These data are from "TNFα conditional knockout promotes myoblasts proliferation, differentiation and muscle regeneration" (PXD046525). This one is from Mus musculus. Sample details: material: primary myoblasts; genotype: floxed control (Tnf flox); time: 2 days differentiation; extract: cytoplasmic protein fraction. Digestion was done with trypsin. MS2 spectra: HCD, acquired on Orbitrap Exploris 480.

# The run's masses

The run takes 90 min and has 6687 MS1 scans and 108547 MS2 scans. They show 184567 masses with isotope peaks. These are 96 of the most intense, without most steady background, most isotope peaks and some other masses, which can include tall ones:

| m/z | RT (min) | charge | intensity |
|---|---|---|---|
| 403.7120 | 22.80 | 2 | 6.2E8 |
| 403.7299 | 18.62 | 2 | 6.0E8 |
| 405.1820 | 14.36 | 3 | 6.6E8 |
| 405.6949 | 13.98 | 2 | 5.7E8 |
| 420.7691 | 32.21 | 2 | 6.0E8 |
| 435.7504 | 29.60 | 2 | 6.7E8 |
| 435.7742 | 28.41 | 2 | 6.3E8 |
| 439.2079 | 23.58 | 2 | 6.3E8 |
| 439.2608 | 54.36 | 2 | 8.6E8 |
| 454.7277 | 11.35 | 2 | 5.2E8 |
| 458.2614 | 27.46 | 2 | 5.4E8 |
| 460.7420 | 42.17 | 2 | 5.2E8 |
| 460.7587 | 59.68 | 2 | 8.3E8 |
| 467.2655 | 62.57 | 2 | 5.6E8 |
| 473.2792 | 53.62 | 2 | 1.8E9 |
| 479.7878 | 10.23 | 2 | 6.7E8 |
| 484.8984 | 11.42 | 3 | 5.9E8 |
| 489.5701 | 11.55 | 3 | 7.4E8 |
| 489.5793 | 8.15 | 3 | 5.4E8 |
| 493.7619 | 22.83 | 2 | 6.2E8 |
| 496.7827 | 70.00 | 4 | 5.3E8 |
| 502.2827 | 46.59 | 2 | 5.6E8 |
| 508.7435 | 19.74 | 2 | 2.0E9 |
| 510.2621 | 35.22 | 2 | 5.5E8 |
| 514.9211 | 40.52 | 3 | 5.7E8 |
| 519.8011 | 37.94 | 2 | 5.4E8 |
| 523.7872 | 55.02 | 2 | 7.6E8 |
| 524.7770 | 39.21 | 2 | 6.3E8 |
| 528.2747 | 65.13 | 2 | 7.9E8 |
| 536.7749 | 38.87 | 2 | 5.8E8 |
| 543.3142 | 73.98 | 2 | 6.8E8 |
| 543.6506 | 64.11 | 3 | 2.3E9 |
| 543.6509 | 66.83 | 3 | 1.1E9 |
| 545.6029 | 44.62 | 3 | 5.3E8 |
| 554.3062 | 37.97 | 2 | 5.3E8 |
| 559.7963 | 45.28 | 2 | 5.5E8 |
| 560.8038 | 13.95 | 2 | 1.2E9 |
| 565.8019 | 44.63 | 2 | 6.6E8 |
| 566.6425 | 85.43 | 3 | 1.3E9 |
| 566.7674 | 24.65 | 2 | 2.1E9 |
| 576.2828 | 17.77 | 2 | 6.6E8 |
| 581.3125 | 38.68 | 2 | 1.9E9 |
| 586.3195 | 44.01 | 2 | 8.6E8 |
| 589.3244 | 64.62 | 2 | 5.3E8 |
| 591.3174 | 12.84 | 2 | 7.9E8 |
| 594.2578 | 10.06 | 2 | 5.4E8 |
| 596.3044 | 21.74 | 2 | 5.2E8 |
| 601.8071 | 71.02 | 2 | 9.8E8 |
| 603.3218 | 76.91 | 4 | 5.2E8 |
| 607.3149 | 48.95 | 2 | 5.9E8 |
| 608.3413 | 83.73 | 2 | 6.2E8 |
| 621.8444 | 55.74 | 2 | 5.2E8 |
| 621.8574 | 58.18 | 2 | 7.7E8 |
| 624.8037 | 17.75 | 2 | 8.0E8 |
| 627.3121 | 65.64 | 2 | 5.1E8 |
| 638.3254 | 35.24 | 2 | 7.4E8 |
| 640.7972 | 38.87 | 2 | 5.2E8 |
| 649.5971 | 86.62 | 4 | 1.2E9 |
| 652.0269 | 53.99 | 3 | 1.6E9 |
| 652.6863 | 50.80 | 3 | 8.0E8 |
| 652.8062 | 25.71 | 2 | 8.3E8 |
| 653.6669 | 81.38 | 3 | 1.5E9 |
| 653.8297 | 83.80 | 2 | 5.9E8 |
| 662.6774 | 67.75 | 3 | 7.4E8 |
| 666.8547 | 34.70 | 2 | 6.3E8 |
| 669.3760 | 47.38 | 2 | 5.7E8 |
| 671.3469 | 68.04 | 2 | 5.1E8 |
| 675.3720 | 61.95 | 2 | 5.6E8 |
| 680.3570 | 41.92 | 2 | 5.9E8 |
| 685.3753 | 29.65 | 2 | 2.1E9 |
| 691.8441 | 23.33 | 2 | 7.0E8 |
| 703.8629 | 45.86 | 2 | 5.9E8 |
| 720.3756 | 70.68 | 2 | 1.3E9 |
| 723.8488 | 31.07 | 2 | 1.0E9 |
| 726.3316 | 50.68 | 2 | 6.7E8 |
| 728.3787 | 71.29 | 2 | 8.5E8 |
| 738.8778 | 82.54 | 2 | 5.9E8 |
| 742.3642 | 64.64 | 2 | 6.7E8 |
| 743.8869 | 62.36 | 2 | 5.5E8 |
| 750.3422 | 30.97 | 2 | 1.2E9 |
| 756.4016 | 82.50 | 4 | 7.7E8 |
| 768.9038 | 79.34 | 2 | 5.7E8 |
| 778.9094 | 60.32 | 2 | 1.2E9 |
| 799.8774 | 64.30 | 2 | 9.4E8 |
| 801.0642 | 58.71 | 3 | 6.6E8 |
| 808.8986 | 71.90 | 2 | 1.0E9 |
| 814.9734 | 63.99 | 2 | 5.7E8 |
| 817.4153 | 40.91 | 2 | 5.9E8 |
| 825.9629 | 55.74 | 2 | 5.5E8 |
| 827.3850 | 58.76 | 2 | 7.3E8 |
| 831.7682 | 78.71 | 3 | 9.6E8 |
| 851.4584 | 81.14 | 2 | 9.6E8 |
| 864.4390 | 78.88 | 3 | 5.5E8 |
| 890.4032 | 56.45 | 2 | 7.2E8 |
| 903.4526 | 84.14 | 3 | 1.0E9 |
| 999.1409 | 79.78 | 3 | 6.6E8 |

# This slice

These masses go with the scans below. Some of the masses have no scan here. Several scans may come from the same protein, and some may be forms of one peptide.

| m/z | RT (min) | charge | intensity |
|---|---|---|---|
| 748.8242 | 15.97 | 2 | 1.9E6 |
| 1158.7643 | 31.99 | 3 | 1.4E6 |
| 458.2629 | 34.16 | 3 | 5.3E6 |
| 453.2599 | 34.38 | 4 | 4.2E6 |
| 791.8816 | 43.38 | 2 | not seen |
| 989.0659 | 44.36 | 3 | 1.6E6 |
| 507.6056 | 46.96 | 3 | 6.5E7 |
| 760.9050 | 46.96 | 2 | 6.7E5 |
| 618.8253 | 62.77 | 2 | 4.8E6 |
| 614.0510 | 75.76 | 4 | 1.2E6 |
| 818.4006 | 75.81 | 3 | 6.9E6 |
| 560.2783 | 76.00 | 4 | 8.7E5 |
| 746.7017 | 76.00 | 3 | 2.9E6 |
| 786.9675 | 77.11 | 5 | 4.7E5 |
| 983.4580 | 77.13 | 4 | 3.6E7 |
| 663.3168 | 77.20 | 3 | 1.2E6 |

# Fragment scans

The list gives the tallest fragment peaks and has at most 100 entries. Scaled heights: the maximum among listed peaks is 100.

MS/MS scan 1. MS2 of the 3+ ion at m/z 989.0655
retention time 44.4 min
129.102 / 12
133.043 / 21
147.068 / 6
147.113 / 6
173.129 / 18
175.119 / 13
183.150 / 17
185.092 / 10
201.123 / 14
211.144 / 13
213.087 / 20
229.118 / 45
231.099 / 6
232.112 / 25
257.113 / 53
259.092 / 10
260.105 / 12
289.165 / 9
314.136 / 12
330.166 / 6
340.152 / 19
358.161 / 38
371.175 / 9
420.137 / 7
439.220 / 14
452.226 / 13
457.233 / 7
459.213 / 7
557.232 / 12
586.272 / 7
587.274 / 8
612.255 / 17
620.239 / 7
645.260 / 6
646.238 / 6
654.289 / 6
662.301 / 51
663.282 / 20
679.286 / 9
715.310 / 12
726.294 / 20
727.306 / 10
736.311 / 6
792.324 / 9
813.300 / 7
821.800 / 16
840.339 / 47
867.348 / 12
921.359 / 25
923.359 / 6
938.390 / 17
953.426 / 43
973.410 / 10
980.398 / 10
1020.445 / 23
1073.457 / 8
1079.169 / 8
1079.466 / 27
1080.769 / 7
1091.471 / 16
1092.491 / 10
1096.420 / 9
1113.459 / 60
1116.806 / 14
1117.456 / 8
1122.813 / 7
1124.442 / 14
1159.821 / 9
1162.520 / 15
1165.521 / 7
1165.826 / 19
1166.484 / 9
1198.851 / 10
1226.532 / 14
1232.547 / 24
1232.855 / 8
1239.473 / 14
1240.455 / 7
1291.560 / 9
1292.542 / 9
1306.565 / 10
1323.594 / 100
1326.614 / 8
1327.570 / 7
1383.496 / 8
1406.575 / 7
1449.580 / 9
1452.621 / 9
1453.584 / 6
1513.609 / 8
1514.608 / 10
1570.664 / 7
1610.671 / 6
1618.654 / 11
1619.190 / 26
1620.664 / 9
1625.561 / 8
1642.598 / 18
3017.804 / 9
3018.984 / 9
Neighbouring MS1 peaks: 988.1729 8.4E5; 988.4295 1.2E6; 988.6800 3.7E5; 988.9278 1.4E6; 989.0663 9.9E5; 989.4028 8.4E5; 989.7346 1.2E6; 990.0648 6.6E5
Sequence: C[Carbamidomethyl]VC[Carbamidomethyl]KDGFAGEDC[Carbamidomethyl]NEPLC[Carbamidomethyl]LNNC[Carbamidomethyl]YNR (confidence 99%)
Assigned peaks: 1323.59 = y10, 1113.46 = y8, 662.30 = y10++, 840.34 = y6, 953.43 = y7, 921.36 = y14++, 232.11 = a2, 133.04 = a1, 726.29 = y5, 1642.60 = b14, 938.39 = b8, 183.15 = internal-PL-CO, 612.26 = y4, 821.80 = b14++, 1124.44 = b10, 1226.53 = y9, 1239.47 = b11, 211.14 = internal-PL, 175.12 = y1, 452.23 = y3, 557.23 = y8++, 867.35 = b7, 260.11 = b2, 1306.57 = y10-NH3, 1096.42 = y8-NH3, 289.17 = y2, 371.18 = internal-PLC[Carbamidomethyl], 1452.62 = y11, 1625.56 = b14-NH3, 620.24 = b11++, 813.30 = b14-NH3++, 420.14 = b3, 646.24 = b5-NH3, 645.26 = b5-H2O

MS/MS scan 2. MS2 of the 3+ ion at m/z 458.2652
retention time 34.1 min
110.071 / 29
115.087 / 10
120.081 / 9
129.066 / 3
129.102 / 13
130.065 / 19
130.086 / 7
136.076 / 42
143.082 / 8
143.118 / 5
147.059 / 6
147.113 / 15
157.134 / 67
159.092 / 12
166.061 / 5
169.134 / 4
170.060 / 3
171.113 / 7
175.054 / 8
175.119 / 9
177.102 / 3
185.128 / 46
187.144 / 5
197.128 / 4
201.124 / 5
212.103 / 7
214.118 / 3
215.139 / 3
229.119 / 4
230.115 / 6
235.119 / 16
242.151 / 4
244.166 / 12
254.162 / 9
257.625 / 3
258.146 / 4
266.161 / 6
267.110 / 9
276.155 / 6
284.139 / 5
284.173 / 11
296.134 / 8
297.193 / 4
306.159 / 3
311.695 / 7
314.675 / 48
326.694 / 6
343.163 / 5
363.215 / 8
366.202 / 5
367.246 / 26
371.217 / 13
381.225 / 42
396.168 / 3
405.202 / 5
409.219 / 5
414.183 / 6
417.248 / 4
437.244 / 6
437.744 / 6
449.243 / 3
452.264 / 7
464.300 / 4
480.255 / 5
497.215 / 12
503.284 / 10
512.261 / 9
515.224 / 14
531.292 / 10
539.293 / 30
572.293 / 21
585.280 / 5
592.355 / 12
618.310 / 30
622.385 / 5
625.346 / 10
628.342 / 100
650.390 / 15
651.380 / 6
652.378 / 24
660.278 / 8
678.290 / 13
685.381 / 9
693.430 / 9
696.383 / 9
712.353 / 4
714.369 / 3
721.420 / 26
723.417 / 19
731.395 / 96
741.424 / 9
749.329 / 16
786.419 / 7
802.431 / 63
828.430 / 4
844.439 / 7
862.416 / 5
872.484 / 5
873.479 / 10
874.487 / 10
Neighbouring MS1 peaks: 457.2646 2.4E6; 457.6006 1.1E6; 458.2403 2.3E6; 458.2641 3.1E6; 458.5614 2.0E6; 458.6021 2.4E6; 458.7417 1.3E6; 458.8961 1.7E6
Sequence: RPLPWALSAHPK (confidence 99%)
Assigned peaks: 381.23 = y3, 539.29 = y5, 110.07 = Imm-H, 721.42 = b6, 367.25 = b3, 652.38 = y6, 723.42 = y7, 147.11 = y1, 129.10 = y1-H2O, 244.17 = y2, 159.09 = Imm-W, 175.12 = b3-H2O++, 254.16 = b2, 296.13 = internal-SAH, 363.22 = y3-H2O, 130.09 = y1-NH3, 452.26 = y4, 326.69 = y6++, 409.22 = internal-LSAH, 464.30 = b4, 306.16 = internal-AHP
Probable co-eluting peptide: HEFTYALMPHK (3+, m/z 458.56): 267.11 = b2, 284.17 = y2, 515.22 = b4, 625.35 = y5, 678.29 = b5, 696.38 = y6, 749.33 = b6, 862.42 = b7

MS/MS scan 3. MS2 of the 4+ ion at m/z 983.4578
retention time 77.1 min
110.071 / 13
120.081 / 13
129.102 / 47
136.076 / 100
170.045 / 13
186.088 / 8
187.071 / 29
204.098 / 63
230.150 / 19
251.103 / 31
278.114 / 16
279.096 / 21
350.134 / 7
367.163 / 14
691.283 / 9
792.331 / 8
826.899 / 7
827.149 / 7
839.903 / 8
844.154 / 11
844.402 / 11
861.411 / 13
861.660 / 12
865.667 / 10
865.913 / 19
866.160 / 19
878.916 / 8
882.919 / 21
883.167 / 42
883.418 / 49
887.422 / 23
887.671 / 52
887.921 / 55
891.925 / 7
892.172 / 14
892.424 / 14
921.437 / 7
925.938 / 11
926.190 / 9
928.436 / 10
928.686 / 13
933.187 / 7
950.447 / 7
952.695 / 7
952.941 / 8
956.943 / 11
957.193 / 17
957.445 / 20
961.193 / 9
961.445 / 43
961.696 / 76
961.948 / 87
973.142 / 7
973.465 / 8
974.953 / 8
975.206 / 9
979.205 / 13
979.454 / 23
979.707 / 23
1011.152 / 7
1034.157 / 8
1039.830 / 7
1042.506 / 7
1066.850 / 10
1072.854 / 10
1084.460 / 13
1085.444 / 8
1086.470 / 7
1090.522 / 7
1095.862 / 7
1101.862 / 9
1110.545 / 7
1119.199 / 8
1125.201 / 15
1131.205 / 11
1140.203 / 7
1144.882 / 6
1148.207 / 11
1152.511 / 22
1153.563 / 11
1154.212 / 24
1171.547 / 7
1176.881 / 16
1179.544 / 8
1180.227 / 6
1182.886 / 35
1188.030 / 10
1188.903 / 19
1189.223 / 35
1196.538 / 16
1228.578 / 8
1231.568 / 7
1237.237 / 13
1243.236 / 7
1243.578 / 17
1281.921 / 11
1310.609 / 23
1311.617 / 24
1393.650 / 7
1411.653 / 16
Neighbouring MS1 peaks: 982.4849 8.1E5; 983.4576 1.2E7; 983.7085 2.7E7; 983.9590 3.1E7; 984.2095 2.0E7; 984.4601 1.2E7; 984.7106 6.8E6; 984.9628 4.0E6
Sequence: DYFGAHTYELLTKPGEFIHTNWTGHGGSVSSSSYNA (confidence 90%)
Assigned peaks: 136.08 = Imm-Y, 204.10 = y2, 251.10 = a2, 187.07 = y2-NH3, 1311.62 = b11 iso1, 979.71 = prec-NH3++++ iso2, 1310.61 = b11, 979.45 = prec-NH3++++ iso1, 1152.51 = y12, 279.10 = b2, 1188.90 = b33+++, 1243.58 = b34+++ iso1, 1411.65 = b12, 1196.54 = y23++, 367.16 = y3, 110.07 = Imm-H, 979.21 = prec-NH3++++, 120.08 = Imm-F, 1072.85 = b29+++, 1188.03 = y23-NH3++, 691.28 = b6, 1101.86 = b30+++, 186.09 = y2-H2O, 792.33 = b7, 350.13 = y3-NH3, 1393.65 = b12-H2O, 1110.55 = b19++, 1243.24 = b34+++, 1039.83 = b28+++

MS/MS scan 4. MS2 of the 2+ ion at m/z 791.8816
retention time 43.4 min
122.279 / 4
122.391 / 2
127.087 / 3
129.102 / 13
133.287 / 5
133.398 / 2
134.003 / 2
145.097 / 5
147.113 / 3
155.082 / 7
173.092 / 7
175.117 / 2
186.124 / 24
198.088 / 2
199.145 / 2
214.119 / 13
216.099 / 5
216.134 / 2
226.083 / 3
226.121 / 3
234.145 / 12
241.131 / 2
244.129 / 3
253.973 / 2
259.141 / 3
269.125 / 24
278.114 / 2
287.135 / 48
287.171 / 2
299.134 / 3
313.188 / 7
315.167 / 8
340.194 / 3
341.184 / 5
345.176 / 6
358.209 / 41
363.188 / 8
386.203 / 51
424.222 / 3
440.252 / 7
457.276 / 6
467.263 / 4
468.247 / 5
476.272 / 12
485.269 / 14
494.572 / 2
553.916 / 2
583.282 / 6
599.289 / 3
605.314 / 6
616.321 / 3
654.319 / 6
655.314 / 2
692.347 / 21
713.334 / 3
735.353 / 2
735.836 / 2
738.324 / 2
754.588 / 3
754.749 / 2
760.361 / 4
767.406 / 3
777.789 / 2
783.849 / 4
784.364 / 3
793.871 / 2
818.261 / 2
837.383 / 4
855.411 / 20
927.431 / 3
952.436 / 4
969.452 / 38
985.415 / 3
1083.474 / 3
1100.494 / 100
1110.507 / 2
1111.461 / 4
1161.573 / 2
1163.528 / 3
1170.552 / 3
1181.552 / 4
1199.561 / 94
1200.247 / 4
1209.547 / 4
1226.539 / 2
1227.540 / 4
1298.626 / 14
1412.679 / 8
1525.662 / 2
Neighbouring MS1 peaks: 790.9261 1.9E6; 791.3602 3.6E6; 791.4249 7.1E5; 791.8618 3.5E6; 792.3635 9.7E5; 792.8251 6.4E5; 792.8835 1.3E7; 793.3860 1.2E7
Sequence: not identified

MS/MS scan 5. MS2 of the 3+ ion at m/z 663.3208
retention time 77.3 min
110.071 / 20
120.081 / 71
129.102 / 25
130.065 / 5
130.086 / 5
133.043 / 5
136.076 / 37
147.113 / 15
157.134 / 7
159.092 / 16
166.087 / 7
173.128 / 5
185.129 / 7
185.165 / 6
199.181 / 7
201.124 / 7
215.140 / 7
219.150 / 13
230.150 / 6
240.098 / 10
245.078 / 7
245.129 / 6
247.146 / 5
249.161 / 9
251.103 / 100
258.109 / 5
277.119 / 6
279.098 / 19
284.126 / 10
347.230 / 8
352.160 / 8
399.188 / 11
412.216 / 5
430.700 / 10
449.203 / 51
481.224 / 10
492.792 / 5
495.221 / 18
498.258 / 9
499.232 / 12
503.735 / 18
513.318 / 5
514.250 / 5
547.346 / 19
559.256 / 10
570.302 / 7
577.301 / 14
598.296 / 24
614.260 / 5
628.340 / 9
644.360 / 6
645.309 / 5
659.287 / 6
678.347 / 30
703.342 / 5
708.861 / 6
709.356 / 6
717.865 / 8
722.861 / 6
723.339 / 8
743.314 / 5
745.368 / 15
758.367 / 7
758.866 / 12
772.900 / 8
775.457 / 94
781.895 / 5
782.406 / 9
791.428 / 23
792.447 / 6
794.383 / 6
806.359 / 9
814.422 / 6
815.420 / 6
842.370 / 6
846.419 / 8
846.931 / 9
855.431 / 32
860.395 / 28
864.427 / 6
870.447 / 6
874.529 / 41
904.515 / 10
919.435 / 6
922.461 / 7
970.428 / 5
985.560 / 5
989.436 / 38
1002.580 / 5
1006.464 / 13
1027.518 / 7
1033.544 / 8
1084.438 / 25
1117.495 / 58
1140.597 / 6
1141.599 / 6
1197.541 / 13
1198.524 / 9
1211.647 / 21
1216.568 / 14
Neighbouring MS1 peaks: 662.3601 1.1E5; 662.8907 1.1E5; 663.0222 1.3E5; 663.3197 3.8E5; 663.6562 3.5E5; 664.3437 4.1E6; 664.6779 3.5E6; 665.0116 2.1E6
Sequence: DYFGAHTYELLTKPGEF (confidence 99%)
Assigned peaks: 251.10 = a2, 120.08 = Imm-F, 449.20 = y4, 136.08 = Imm-Y, 855.43 = y15++, 678.35 = y6, 1084.44 = b9, 791.43 = y7, 110.07 = Imm-H, 279.10 = b2, 577.30 = y5, 1197.54 = b10, 284.13 = internal-PGE, 904.52 = y8, 846.93 = y15-NH3++, 717.87 = y12++, 772.90 = y14-H2O++, 1033.54 = y9, 846.42 = y15-H2O++, 166.09 = y1, 277.12 = y2-H2O, 709.36 = y12-NH3++, 708.86 = y12-H2O++, 781.90 = y14++, 412.22 = internal-KPGE

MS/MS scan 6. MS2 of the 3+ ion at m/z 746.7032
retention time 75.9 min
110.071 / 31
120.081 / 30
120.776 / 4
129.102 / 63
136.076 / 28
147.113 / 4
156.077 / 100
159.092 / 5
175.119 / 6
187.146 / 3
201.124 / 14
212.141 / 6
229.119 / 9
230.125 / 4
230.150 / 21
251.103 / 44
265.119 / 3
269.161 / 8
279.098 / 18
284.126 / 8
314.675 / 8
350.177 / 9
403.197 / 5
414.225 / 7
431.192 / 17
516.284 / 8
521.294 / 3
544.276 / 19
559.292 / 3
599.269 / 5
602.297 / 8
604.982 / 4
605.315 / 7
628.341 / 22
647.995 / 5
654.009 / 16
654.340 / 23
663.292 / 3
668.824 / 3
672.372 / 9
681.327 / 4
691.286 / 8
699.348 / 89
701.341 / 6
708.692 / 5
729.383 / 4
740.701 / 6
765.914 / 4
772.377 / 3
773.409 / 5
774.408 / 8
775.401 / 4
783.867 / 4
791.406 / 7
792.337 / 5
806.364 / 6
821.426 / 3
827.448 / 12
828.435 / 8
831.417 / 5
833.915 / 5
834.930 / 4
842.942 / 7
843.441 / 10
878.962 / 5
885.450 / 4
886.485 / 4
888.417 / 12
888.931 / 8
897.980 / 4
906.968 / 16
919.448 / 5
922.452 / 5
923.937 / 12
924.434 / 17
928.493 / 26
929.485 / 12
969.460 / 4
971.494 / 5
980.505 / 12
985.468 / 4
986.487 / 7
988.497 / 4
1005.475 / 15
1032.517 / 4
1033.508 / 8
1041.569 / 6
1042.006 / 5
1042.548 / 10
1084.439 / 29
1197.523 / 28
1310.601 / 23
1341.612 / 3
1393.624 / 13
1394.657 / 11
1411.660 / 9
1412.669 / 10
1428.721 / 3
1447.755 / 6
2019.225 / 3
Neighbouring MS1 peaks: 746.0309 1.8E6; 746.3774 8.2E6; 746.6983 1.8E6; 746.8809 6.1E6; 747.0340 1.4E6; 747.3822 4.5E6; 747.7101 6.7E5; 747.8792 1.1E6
Against scan 5, this peptide measures about 250.15 Da heavier. Shared peaks include that scan's b2, b9 and b10. Shifted by that mass, divided by the ion's charge: scan 5's y4 to 699.35 (y6 here), y5 to 827.45 (y7 here), y6 to 928.49 (y8 here), y7 to 1041.57 (y9 here), y12++ to 842.94 (y14++ here).
Sequence: DYFGAHTYELLTKPGEFIH (confidence 99%)
Assigned peaks: 156.08 = y1, 699.35 = y6, 251.10 = a2, 110.07 = Imm-H, 120.08 = Imm-F, 1084.44 = b9, 136.08 = Imm-Y, 1197.52 = b10, 928.49 = y8, 1310.60 = b11, 654.34 = y17+++ iso1, 230.15 = internal-TK, 544.28 = internal-PGEFI, 279.10 = b2, 431.19 = internal-PGEF, 906.97 = y16++, 654.01 = y17+++, 1393.62 = b12-H2O, 980.51 = y17++, 827.45 = y7, 843.44 = y14++ iso1, 1412.67 = b12 iso1, 1411.66 = b12, 350.18 = y6++, 284.13 = internal-PGE, 774.41 = y13++, 269.16 = y2, 691.29 = b6, 602.30 = y5, 1033.51 = b18-NH3++, 842.94 = y14++, 414.23 = y7++, 605.32 = y16+++ iso1, 740.70 = prec-H2O+++, 1041.57 = y9, 212.14 = internal-TK-H2O, 792.34 = b7, 971.49 = y17-H2O++, 599.27 = b10++, 1042.01 = b18++, 985.47 = b17++, 681.33 = y6-H2O, 604.98 = y16+++, 663.29 = a6, 521.29 = y9++, 265.12 = internal-TY

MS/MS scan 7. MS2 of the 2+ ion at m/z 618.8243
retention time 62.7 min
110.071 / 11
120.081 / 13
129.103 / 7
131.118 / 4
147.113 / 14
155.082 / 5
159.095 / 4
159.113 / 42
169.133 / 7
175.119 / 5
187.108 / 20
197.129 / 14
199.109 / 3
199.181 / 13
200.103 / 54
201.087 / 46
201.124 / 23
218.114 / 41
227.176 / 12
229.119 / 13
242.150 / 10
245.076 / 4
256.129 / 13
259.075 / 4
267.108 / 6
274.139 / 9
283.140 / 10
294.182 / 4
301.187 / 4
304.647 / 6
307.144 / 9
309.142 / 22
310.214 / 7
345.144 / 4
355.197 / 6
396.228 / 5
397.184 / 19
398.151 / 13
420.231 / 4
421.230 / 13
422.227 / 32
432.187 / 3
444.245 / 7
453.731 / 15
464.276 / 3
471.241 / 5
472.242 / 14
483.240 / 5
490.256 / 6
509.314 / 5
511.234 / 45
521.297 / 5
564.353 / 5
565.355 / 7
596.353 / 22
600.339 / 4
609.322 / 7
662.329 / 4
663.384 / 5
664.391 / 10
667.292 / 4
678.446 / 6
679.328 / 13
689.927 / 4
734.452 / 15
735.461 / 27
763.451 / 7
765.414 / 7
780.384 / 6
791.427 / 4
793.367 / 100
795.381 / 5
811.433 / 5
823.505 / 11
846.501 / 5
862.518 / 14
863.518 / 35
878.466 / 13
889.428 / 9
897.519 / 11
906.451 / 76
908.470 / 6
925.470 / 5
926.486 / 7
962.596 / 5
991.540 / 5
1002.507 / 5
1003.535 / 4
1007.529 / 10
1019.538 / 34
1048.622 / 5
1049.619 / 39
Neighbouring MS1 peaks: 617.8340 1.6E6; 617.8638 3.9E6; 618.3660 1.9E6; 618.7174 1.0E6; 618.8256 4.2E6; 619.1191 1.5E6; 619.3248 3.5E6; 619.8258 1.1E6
Sequence: HEMLPANLIQA (confidence 99%)
Assigned peaks: 793.37 = b7, 906.45 = b8, 200.10 = y2-H2O, 201.09 = y2-NH3, 511.23 = b4, 218.11 = y2, 1019.54 = b9, 397.18 = b7++, 453.73 = b8++, 679.33 = b6, 398.15 = b3, 110.07 = Imm-H, 283.14 = internal-PAN, 889.43 = b8-NH3, 304.65 = b5++, 267.11 = b2, 1002.51 = b9-NH3, 483.24 = a4, 991.54 = a9

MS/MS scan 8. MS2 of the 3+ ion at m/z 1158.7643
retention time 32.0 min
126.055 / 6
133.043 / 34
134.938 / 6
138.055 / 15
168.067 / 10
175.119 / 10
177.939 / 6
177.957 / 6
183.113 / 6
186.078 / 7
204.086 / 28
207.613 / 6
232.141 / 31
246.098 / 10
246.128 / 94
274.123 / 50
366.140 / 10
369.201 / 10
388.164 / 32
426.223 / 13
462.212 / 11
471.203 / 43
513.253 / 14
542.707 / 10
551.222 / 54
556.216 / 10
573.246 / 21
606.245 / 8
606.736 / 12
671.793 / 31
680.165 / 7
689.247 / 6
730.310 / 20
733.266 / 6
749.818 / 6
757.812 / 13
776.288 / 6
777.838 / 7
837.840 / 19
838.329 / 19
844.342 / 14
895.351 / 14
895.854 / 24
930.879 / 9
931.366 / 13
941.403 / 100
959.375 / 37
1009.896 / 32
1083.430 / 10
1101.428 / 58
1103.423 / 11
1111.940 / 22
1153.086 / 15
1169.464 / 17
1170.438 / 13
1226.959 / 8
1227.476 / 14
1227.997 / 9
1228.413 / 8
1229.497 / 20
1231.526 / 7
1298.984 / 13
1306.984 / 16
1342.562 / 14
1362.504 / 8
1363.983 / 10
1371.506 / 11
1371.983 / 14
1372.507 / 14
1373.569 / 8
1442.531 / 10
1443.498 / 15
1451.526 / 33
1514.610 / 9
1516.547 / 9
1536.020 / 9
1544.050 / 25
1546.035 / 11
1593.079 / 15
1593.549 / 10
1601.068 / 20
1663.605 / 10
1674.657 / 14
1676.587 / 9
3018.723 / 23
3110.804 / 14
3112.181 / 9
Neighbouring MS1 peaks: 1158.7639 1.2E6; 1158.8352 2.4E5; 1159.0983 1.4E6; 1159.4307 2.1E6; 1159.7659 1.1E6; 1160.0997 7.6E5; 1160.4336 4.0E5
Sequence: C[Carbamidomethyl]LNGQC[Carbamidomethyl]EC[Carbamidomethyl]DDGFTGADC[Carbamidomethyl]GDLQC[Carbamidomethyl]PNGC[Carbamidomethyl]SGHGR (confidence 99%)
Assigned peaks: 941.40 = y9, 246.13 = a2, 1101.43 = y10, 551.22 = y10++, 274.12 = b2, 471.20 = y9++, 959.38 = y18++, 133.04 = a1, 1451.53 = y26++, 1009.90 = y19++, 388.16 = b3, 232.14 = y2, 671.79 = y12++, 1544.05 = y28++, 895.85 = y16++ iso1, 1111.94 = y21++, 573.25 = b5, 730.31 = y7, 1229.50 = y11, 1601.07 = y29++, 837.84 = y15++, 1169.46 = y22++, 1306.98 = y24++, 1153.09 = prec-NH3+++, 513.25 = y5, 895.35 = y16++, 1342.56 = y12, 1674.66 = y15, 844.34 = y8, 426.22 = y4, 757.81 = y14++, 606.74 = y11-NH3++, 1371.51 = y25++, 1103.42 = y21-NH3++, 556.22 = b5-NH3, 175.12 = y1, 542.71 = y10-NH3++, 369.20 = y3, 1083.43 = y20++, 1442.53 = y26-H2O++, 930.88 = y17++, 1514.61 = y14, 1226.96 = y23++, 1362.50 = y25-H2O++, 606.25 = y11-H2O++, 733.27 = b6

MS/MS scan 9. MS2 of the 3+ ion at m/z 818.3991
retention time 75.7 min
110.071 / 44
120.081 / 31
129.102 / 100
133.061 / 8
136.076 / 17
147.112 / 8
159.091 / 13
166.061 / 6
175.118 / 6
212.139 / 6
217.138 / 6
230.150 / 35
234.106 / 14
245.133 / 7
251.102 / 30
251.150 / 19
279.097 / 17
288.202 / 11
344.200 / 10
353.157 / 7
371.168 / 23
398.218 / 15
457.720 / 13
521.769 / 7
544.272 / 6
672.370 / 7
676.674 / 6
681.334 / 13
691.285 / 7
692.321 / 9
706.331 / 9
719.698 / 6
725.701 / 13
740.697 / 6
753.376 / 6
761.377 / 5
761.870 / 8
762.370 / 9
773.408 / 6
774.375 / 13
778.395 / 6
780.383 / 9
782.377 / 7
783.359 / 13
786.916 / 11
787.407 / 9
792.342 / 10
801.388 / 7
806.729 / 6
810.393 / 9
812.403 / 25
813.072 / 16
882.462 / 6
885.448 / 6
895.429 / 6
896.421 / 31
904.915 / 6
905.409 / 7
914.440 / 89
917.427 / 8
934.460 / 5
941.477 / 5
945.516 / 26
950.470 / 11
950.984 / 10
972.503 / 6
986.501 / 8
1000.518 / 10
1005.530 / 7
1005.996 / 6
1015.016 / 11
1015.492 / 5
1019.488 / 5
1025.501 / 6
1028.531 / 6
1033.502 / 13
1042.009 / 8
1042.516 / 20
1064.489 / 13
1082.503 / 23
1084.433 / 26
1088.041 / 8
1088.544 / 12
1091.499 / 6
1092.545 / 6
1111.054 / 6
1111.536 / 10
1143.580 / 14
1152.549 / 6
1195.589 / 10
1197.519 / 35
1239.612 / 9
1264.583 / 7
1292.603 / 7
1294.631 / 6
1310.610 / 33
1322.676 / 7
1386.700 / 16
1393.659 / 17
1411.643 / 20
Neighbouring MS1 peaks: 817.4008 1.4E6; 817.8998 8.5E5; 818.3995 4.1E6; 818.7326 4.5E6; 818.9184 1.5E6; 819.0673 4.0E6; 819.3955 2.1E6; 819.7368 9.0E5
Relative to scan 6, this peptide measures about 215.09 Da heavier. Shared peaks include that scan's b2, b6, b7, b9, b10, b11, b12 and b18++. Shifted by that mass, divided by the ion's charge: that scan's y1 to 371.17 (y3 here), y6 to 914.44 (y8 here), y6++ to 457.72 (y8++ here), y7 to 1042.52 (y9 here), y7++ to 521.77 (y9++ here).
Sequence: DYFGAHTYELLTKPGEFIHTN (confidence 99%)
Assigned peaks: 914.44 = y8, 110.07 = Imm-H, 1197.52 = b10, 230.15 = internal-TK, 1310.61 = b11, 120.08 = Imm-F, 896.42 = y8-H2O, 251.10 = a2, 1084.43 = b9, 812.40 = prec-H2O+++, 371.17 = y3, 1042.52 = y9, 1411.64 = b12, 251.15 = internal-IH, 1393.66 = b12-H2O, 279.10 = b2, 136.08 = Imm-Y, 398.22 = internal-FIH, 234.11 = y2, 1143.58 = y10, 725.70 = y19+++, 1033.50 = b18-NH3++, 681.33 = internal-PGEFIH, 457.72 = y8++, 1088.54 = y19++ iso1, 950.47 = y16++, 792.34 = b7, 762.37 = b13-NH3++ iso1, 810.39 = b14-NH3++, 706.33 = b12++, 133.06 = y1, 1088.04 = y19++, 761.87 = b13-NH3++, 1042.01 = b18++, 691.29 = b6, 353.16 = y3-H2O, 521.77 = y9++, 1292.60 = b11-H2O, 1025.50 = y9-NH3, 212.14 = internal-TK-H2O, 544.27 = internal-PGEFI, 676.67 = y18+++, 1152.55 = b20-NH3++, 1006.00 = y18-NH3++, 941.48 = y16-H2O++, 761.38 = b13-H2O++

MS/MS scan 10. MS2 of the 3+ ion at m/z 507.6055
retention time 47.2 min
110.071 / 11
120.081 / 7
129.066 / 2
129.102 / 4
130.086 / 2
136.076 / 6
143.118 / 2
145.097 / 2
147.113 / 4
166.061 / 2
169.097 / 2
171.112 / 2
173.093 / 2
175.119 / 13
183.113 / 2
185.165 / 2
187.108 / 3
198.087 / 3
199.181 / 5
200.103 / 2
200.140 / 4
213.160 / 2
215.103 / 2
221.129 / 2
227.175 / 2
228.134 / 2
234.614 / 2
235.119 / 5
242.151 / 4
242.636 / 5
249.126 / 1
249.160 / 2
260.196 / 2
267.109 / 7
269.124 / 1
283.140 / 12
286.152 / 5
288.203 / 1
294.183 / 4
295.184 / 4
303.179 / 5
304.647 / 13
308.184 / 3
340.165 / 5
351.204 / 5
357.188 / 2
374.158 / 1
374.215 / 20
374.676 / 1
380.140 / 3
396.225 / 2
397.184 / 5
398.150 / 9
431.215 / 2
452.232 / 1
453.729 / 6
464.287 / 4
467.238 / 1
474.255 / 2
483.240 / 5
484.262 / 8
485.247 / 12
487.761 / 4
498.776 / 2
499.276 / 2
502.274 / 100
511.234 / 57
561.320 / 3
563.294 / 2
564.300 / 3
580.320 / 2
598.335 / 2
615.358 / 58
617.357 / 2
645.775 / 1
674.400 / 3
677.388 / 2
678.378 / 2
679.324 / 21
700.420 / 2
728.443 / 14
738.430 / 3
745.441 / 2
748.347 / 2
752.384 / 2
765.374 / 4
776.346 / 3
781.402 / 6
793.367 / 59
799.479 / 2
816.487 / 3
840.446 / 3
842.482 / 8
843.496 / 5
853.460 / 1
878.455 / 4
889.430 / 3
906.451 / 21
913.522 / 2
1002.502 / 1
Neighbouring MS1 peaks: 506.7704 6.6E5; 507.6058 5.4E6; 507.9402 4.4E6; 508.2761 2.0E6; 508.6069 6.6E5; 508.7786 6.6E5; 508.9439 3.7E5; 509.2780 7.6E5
Against scan 7, the neutral mass is about 284.16 Da heavier. Recurring here: scan 7's b3, b4, b5++, b6, b7, b7++, b8 and b8++. Shifted by that mass: scan 7's y2 to 502.27 (y4 here).
Sequence: HEMLPANLIQAQR (confidence 99%)
Assigned peaks: 502.27 = y4, 793.37 = b7, 615.36 = y5, 511.23 = b4, 679.32 = b6, 906.45 = b8, 374.22 = y3, 728.44 = y6, 304.65 = b5++, 175.12 = y1, 485.25 = y4-NH3, 283.14 = internal-PAN, 110.07 = Imm-H, 398.15 = b3, 842.48 = y7, 484.26 = y4-H2O, 267.11 = b2, 453.73 = b8++, 397.18 = b7++, 340.17 = b6++, 483.24 = a4, 303.18 = y2, 286.15 = y2-NH3, 199.18 = internal-LI-CO, 200.14 = internal-NL-CO, 878.46 = a8, 765.37 = a7, 242.15 = internal-IQ, 889.43 = b8-NH3, 380.14 = b3-H2O, 776.35 = b7-NH3, 308.18 = y5++, 169.10 = internal-PA, 913.52 = y8, 598.34 = y5-NH3, 228.13 = internal-NL, 357.19 = y3-NH3, 396.23 = internal-LPAN, 227.18 = internal-LI, 200.10 = internal-QA, 1002.50 = b9-NH3

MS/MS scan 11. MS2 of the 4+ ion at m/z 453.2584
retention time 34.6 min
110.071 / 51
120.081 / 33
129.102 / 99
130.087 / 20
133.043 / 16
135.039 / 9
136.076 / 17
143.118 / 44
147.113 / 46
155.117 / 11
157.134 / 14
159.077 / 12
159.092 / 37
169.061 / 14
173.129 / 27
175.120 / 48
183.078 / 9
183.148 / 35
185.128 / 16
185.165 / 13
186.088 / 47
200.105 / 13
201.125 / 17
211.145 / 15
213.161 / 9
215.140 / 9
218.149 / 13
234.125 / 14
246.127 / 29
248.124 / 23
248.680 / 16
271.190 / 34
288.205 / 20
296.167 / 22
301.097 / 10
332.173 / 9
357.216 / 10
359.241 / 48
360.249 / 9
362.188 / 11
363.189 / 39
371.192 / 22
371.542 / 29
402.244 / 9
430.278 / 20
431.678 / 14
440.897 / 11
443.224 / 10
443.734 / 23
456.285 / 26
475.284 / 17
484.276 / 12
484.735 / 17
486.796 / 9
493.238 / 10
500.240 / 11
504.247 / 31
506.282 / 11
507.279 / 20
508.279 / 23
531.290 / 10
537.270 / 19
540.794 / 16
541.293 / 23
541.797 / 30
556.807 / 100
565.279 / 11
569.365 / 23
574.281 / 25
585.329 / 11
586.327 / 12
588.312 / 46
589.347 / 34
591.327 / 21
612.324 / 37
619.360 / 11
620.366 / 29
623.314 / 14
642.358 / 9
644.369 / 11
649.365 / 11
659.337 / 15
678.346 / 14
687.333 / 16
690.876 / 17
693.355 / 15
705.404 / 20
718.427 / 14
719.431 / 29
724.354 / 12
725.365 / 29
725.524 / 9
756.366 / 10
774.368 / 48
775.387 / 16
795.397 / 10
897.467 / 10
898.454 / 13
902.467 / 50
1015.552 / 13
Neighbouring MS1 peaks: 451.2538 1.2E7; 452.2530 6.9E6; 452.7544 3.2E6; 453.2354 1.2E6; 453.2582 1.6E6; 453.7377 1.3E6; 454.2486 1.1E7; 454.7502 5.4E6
Sequence: IKDVIEPIKDNDAAIR (confidence 99%)
Assigned peaks: 556.81 = y10++, 902.47 = y8, 774.37 = y7, 175.12 = y1, 359.24 = y3, 612.32 = y11-H2O++, 371.54 = y10+++, 456.29 = b4, 508.28 = y9++, 569.37 = b5, 371.19 = internal-DAAI, 288.21 = y2, 430.28 = y4, 690.88 = b12++, 659.34 = y6, 1015.55 = y9, 756.37 = y7-H2O, 357.22 = b3, 443.22 = y8-NH3++

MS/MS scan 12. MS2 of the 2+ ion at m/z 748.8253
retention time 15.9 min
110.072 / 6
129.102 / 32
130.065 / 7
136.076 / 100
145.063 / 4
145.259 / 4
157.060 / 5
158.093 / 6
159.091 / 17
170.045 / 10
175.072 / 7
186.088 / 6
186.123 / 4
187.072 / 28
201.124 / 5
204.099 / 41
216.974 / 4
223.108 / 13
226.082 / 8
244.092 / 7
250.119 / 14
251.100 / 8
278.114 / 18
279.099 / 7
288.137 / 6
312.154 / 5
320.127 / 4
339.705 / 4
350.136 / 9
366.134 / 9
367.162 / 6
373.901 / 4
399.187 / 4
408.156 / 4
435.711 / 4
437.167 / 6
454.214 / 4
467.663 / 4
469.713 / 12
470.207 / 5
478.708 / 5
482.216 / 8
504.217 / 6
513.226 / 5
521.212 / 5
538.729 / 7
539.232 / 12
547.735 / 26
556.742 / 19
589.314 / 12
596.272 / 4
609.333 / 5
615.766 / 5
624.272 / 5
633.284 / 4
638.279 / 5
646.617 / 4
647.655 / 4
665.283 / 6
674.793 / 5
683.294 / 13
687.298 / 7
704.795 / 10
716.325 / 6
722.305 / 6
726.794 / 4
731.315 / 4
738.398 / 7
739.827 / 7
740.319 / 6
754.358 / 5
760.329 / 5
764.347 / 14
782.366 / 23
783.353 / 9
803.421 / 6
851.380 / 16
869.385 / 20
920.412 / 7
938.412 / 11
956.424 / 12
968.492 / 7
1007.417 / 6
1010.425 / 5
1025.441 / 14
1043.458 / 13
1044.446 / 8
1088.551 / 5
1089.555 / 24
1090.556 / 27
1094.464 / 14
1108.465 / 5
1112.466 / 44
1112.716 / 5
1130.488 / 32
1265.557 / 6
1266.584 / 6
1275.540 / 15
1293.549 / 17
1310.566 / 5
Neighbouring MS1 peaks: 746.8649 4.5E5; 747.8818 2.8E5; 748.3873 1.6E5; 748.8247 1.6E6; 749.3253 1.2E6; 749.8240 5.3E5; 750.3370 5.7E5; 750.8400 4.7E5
Sequence: WTGHGGSVSSSSYNA (confidence 99%)
Assigned peaks: 136.08 = Imm-Y, 1112.47 = b12-H2O, 204.10 = y2, 1130.49 = b12, 187.07 = y2-NH3, 782.37 = b8, 869.39 = b9, 556.74 = b12-H2O++, 278.11 = internal-YN, 1293.55 = b13, 159.09 = Imm-W, 851.38 = b9-H2O, 1275.54 = b13-H2O, 1025.44 = b11-H2O, 250.12 = internal-YN-CO, 764.35 = b8-H2O, 683.29 = b7, 1043.46 = b11, 956.42 = b10, 469.71 = b10-H2O++, 539.23 = b5, 938.41 = b10-H2O, 350.14 = y3-NH3, 482.22 = b4, 739.83 = prec-H2O++, 175.07 = internal-SS, 437.17 = y4-NH3, 665.28 = b7-H2O, 1265.56 = a13, 110.07 = Imm-H, 186.09 = y2-H2O, 288.14 = b2, 740.32 = prec-NH3++, 367.16 = y3, 513.23 = b11-H2O++, 638.28 = b13-H2O++, 478.71 = b10++, 1310.57 = y14, 157.06 = internal-SS-H2O, 145.06 = internal-GS

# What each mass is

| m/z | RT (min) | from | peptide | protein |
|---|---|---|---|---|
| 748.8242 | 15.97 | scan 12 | WTGHGGSVSSSSYNA | Pgd |
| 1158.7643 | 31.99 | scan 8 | C[Carbamidomethyl]LNGQC[Carbamidomethyl]EC[Carbamidomethyl]DDGFTGADC[Carbamidomethyl]GDLQC[Carbamidomethyl]PNGC[Carbamidomethyl]SGHGR | Tnc |
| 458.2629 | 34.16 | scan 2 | RPLPWALSAHPK | Mthfr |
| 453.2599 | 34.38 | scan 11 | IKDVIEPIKDNDAAIR | Mthfr |
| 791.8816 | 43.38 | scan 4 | unknown | - |
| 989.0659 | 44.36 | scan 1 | C[Carbamidomethyl]VC[Carbamidomethyl]KDGFAGEDC[Carbamidomethyl]NEPLC[Carbamidomethyl]LNNC[Carbamidomethyl]YNR | Tnc |
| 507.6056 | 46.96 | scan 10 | HEMLPANLIQAQR | Pgd |
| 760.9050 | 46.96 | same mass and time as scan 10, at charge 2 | HEMLPANLIQAQR | Pgd |
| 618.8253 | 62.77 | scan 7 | HEMLPANLIQA | Pgd |
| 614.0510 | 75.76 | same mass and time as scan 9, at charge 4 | DYFGAHTYELLTKPGEFIHTN | Pgd |
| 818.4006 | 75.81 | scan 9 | DYFGAHTYELLTKPGEFIHTN | Pgd |
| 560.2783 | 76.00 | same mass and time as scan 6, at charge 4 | DYFGAHTYELLTKPGEFIH | Pgd |
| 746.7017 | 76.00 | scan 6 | DYFGAHTYELLTKPGEFIH | Pgd |
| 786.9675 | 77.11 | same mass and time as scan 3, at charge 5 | DYFGAHTYELLTKPGEFIHTNWTGHGGSVSSSSYNA | Pgd |
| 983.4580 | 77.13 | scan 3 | DYFGAHTYELLTKPGEFIHTNWTGHGGSVSSSSYNA | Pgd |
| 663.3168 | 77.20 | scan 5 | DYFGAHTYELLTKPGEF | Pgd |

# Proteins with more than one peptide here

- Scans 1 and 8: 2 peptides of Tenascin (Tnc, Q80YX1). These scans cover residues 268-291 and 387-417 of its 2110 residues.
- Scans 2 and 11: 2 peptides of Methylenetetrahydrofolate reductase (NADPH) (Mthfr, Q9WU20). These scans cover residues 279-294 and 344-355 of its 654 residues.
- Scans 3, 5, 6, 7, 9, 10 and 12: 7 peptides of 6-phosphogluconate dehydrogenase, decarboxylating (Pgd, Q9DCD0). These scans cover residues 435-483 of its 483 residues.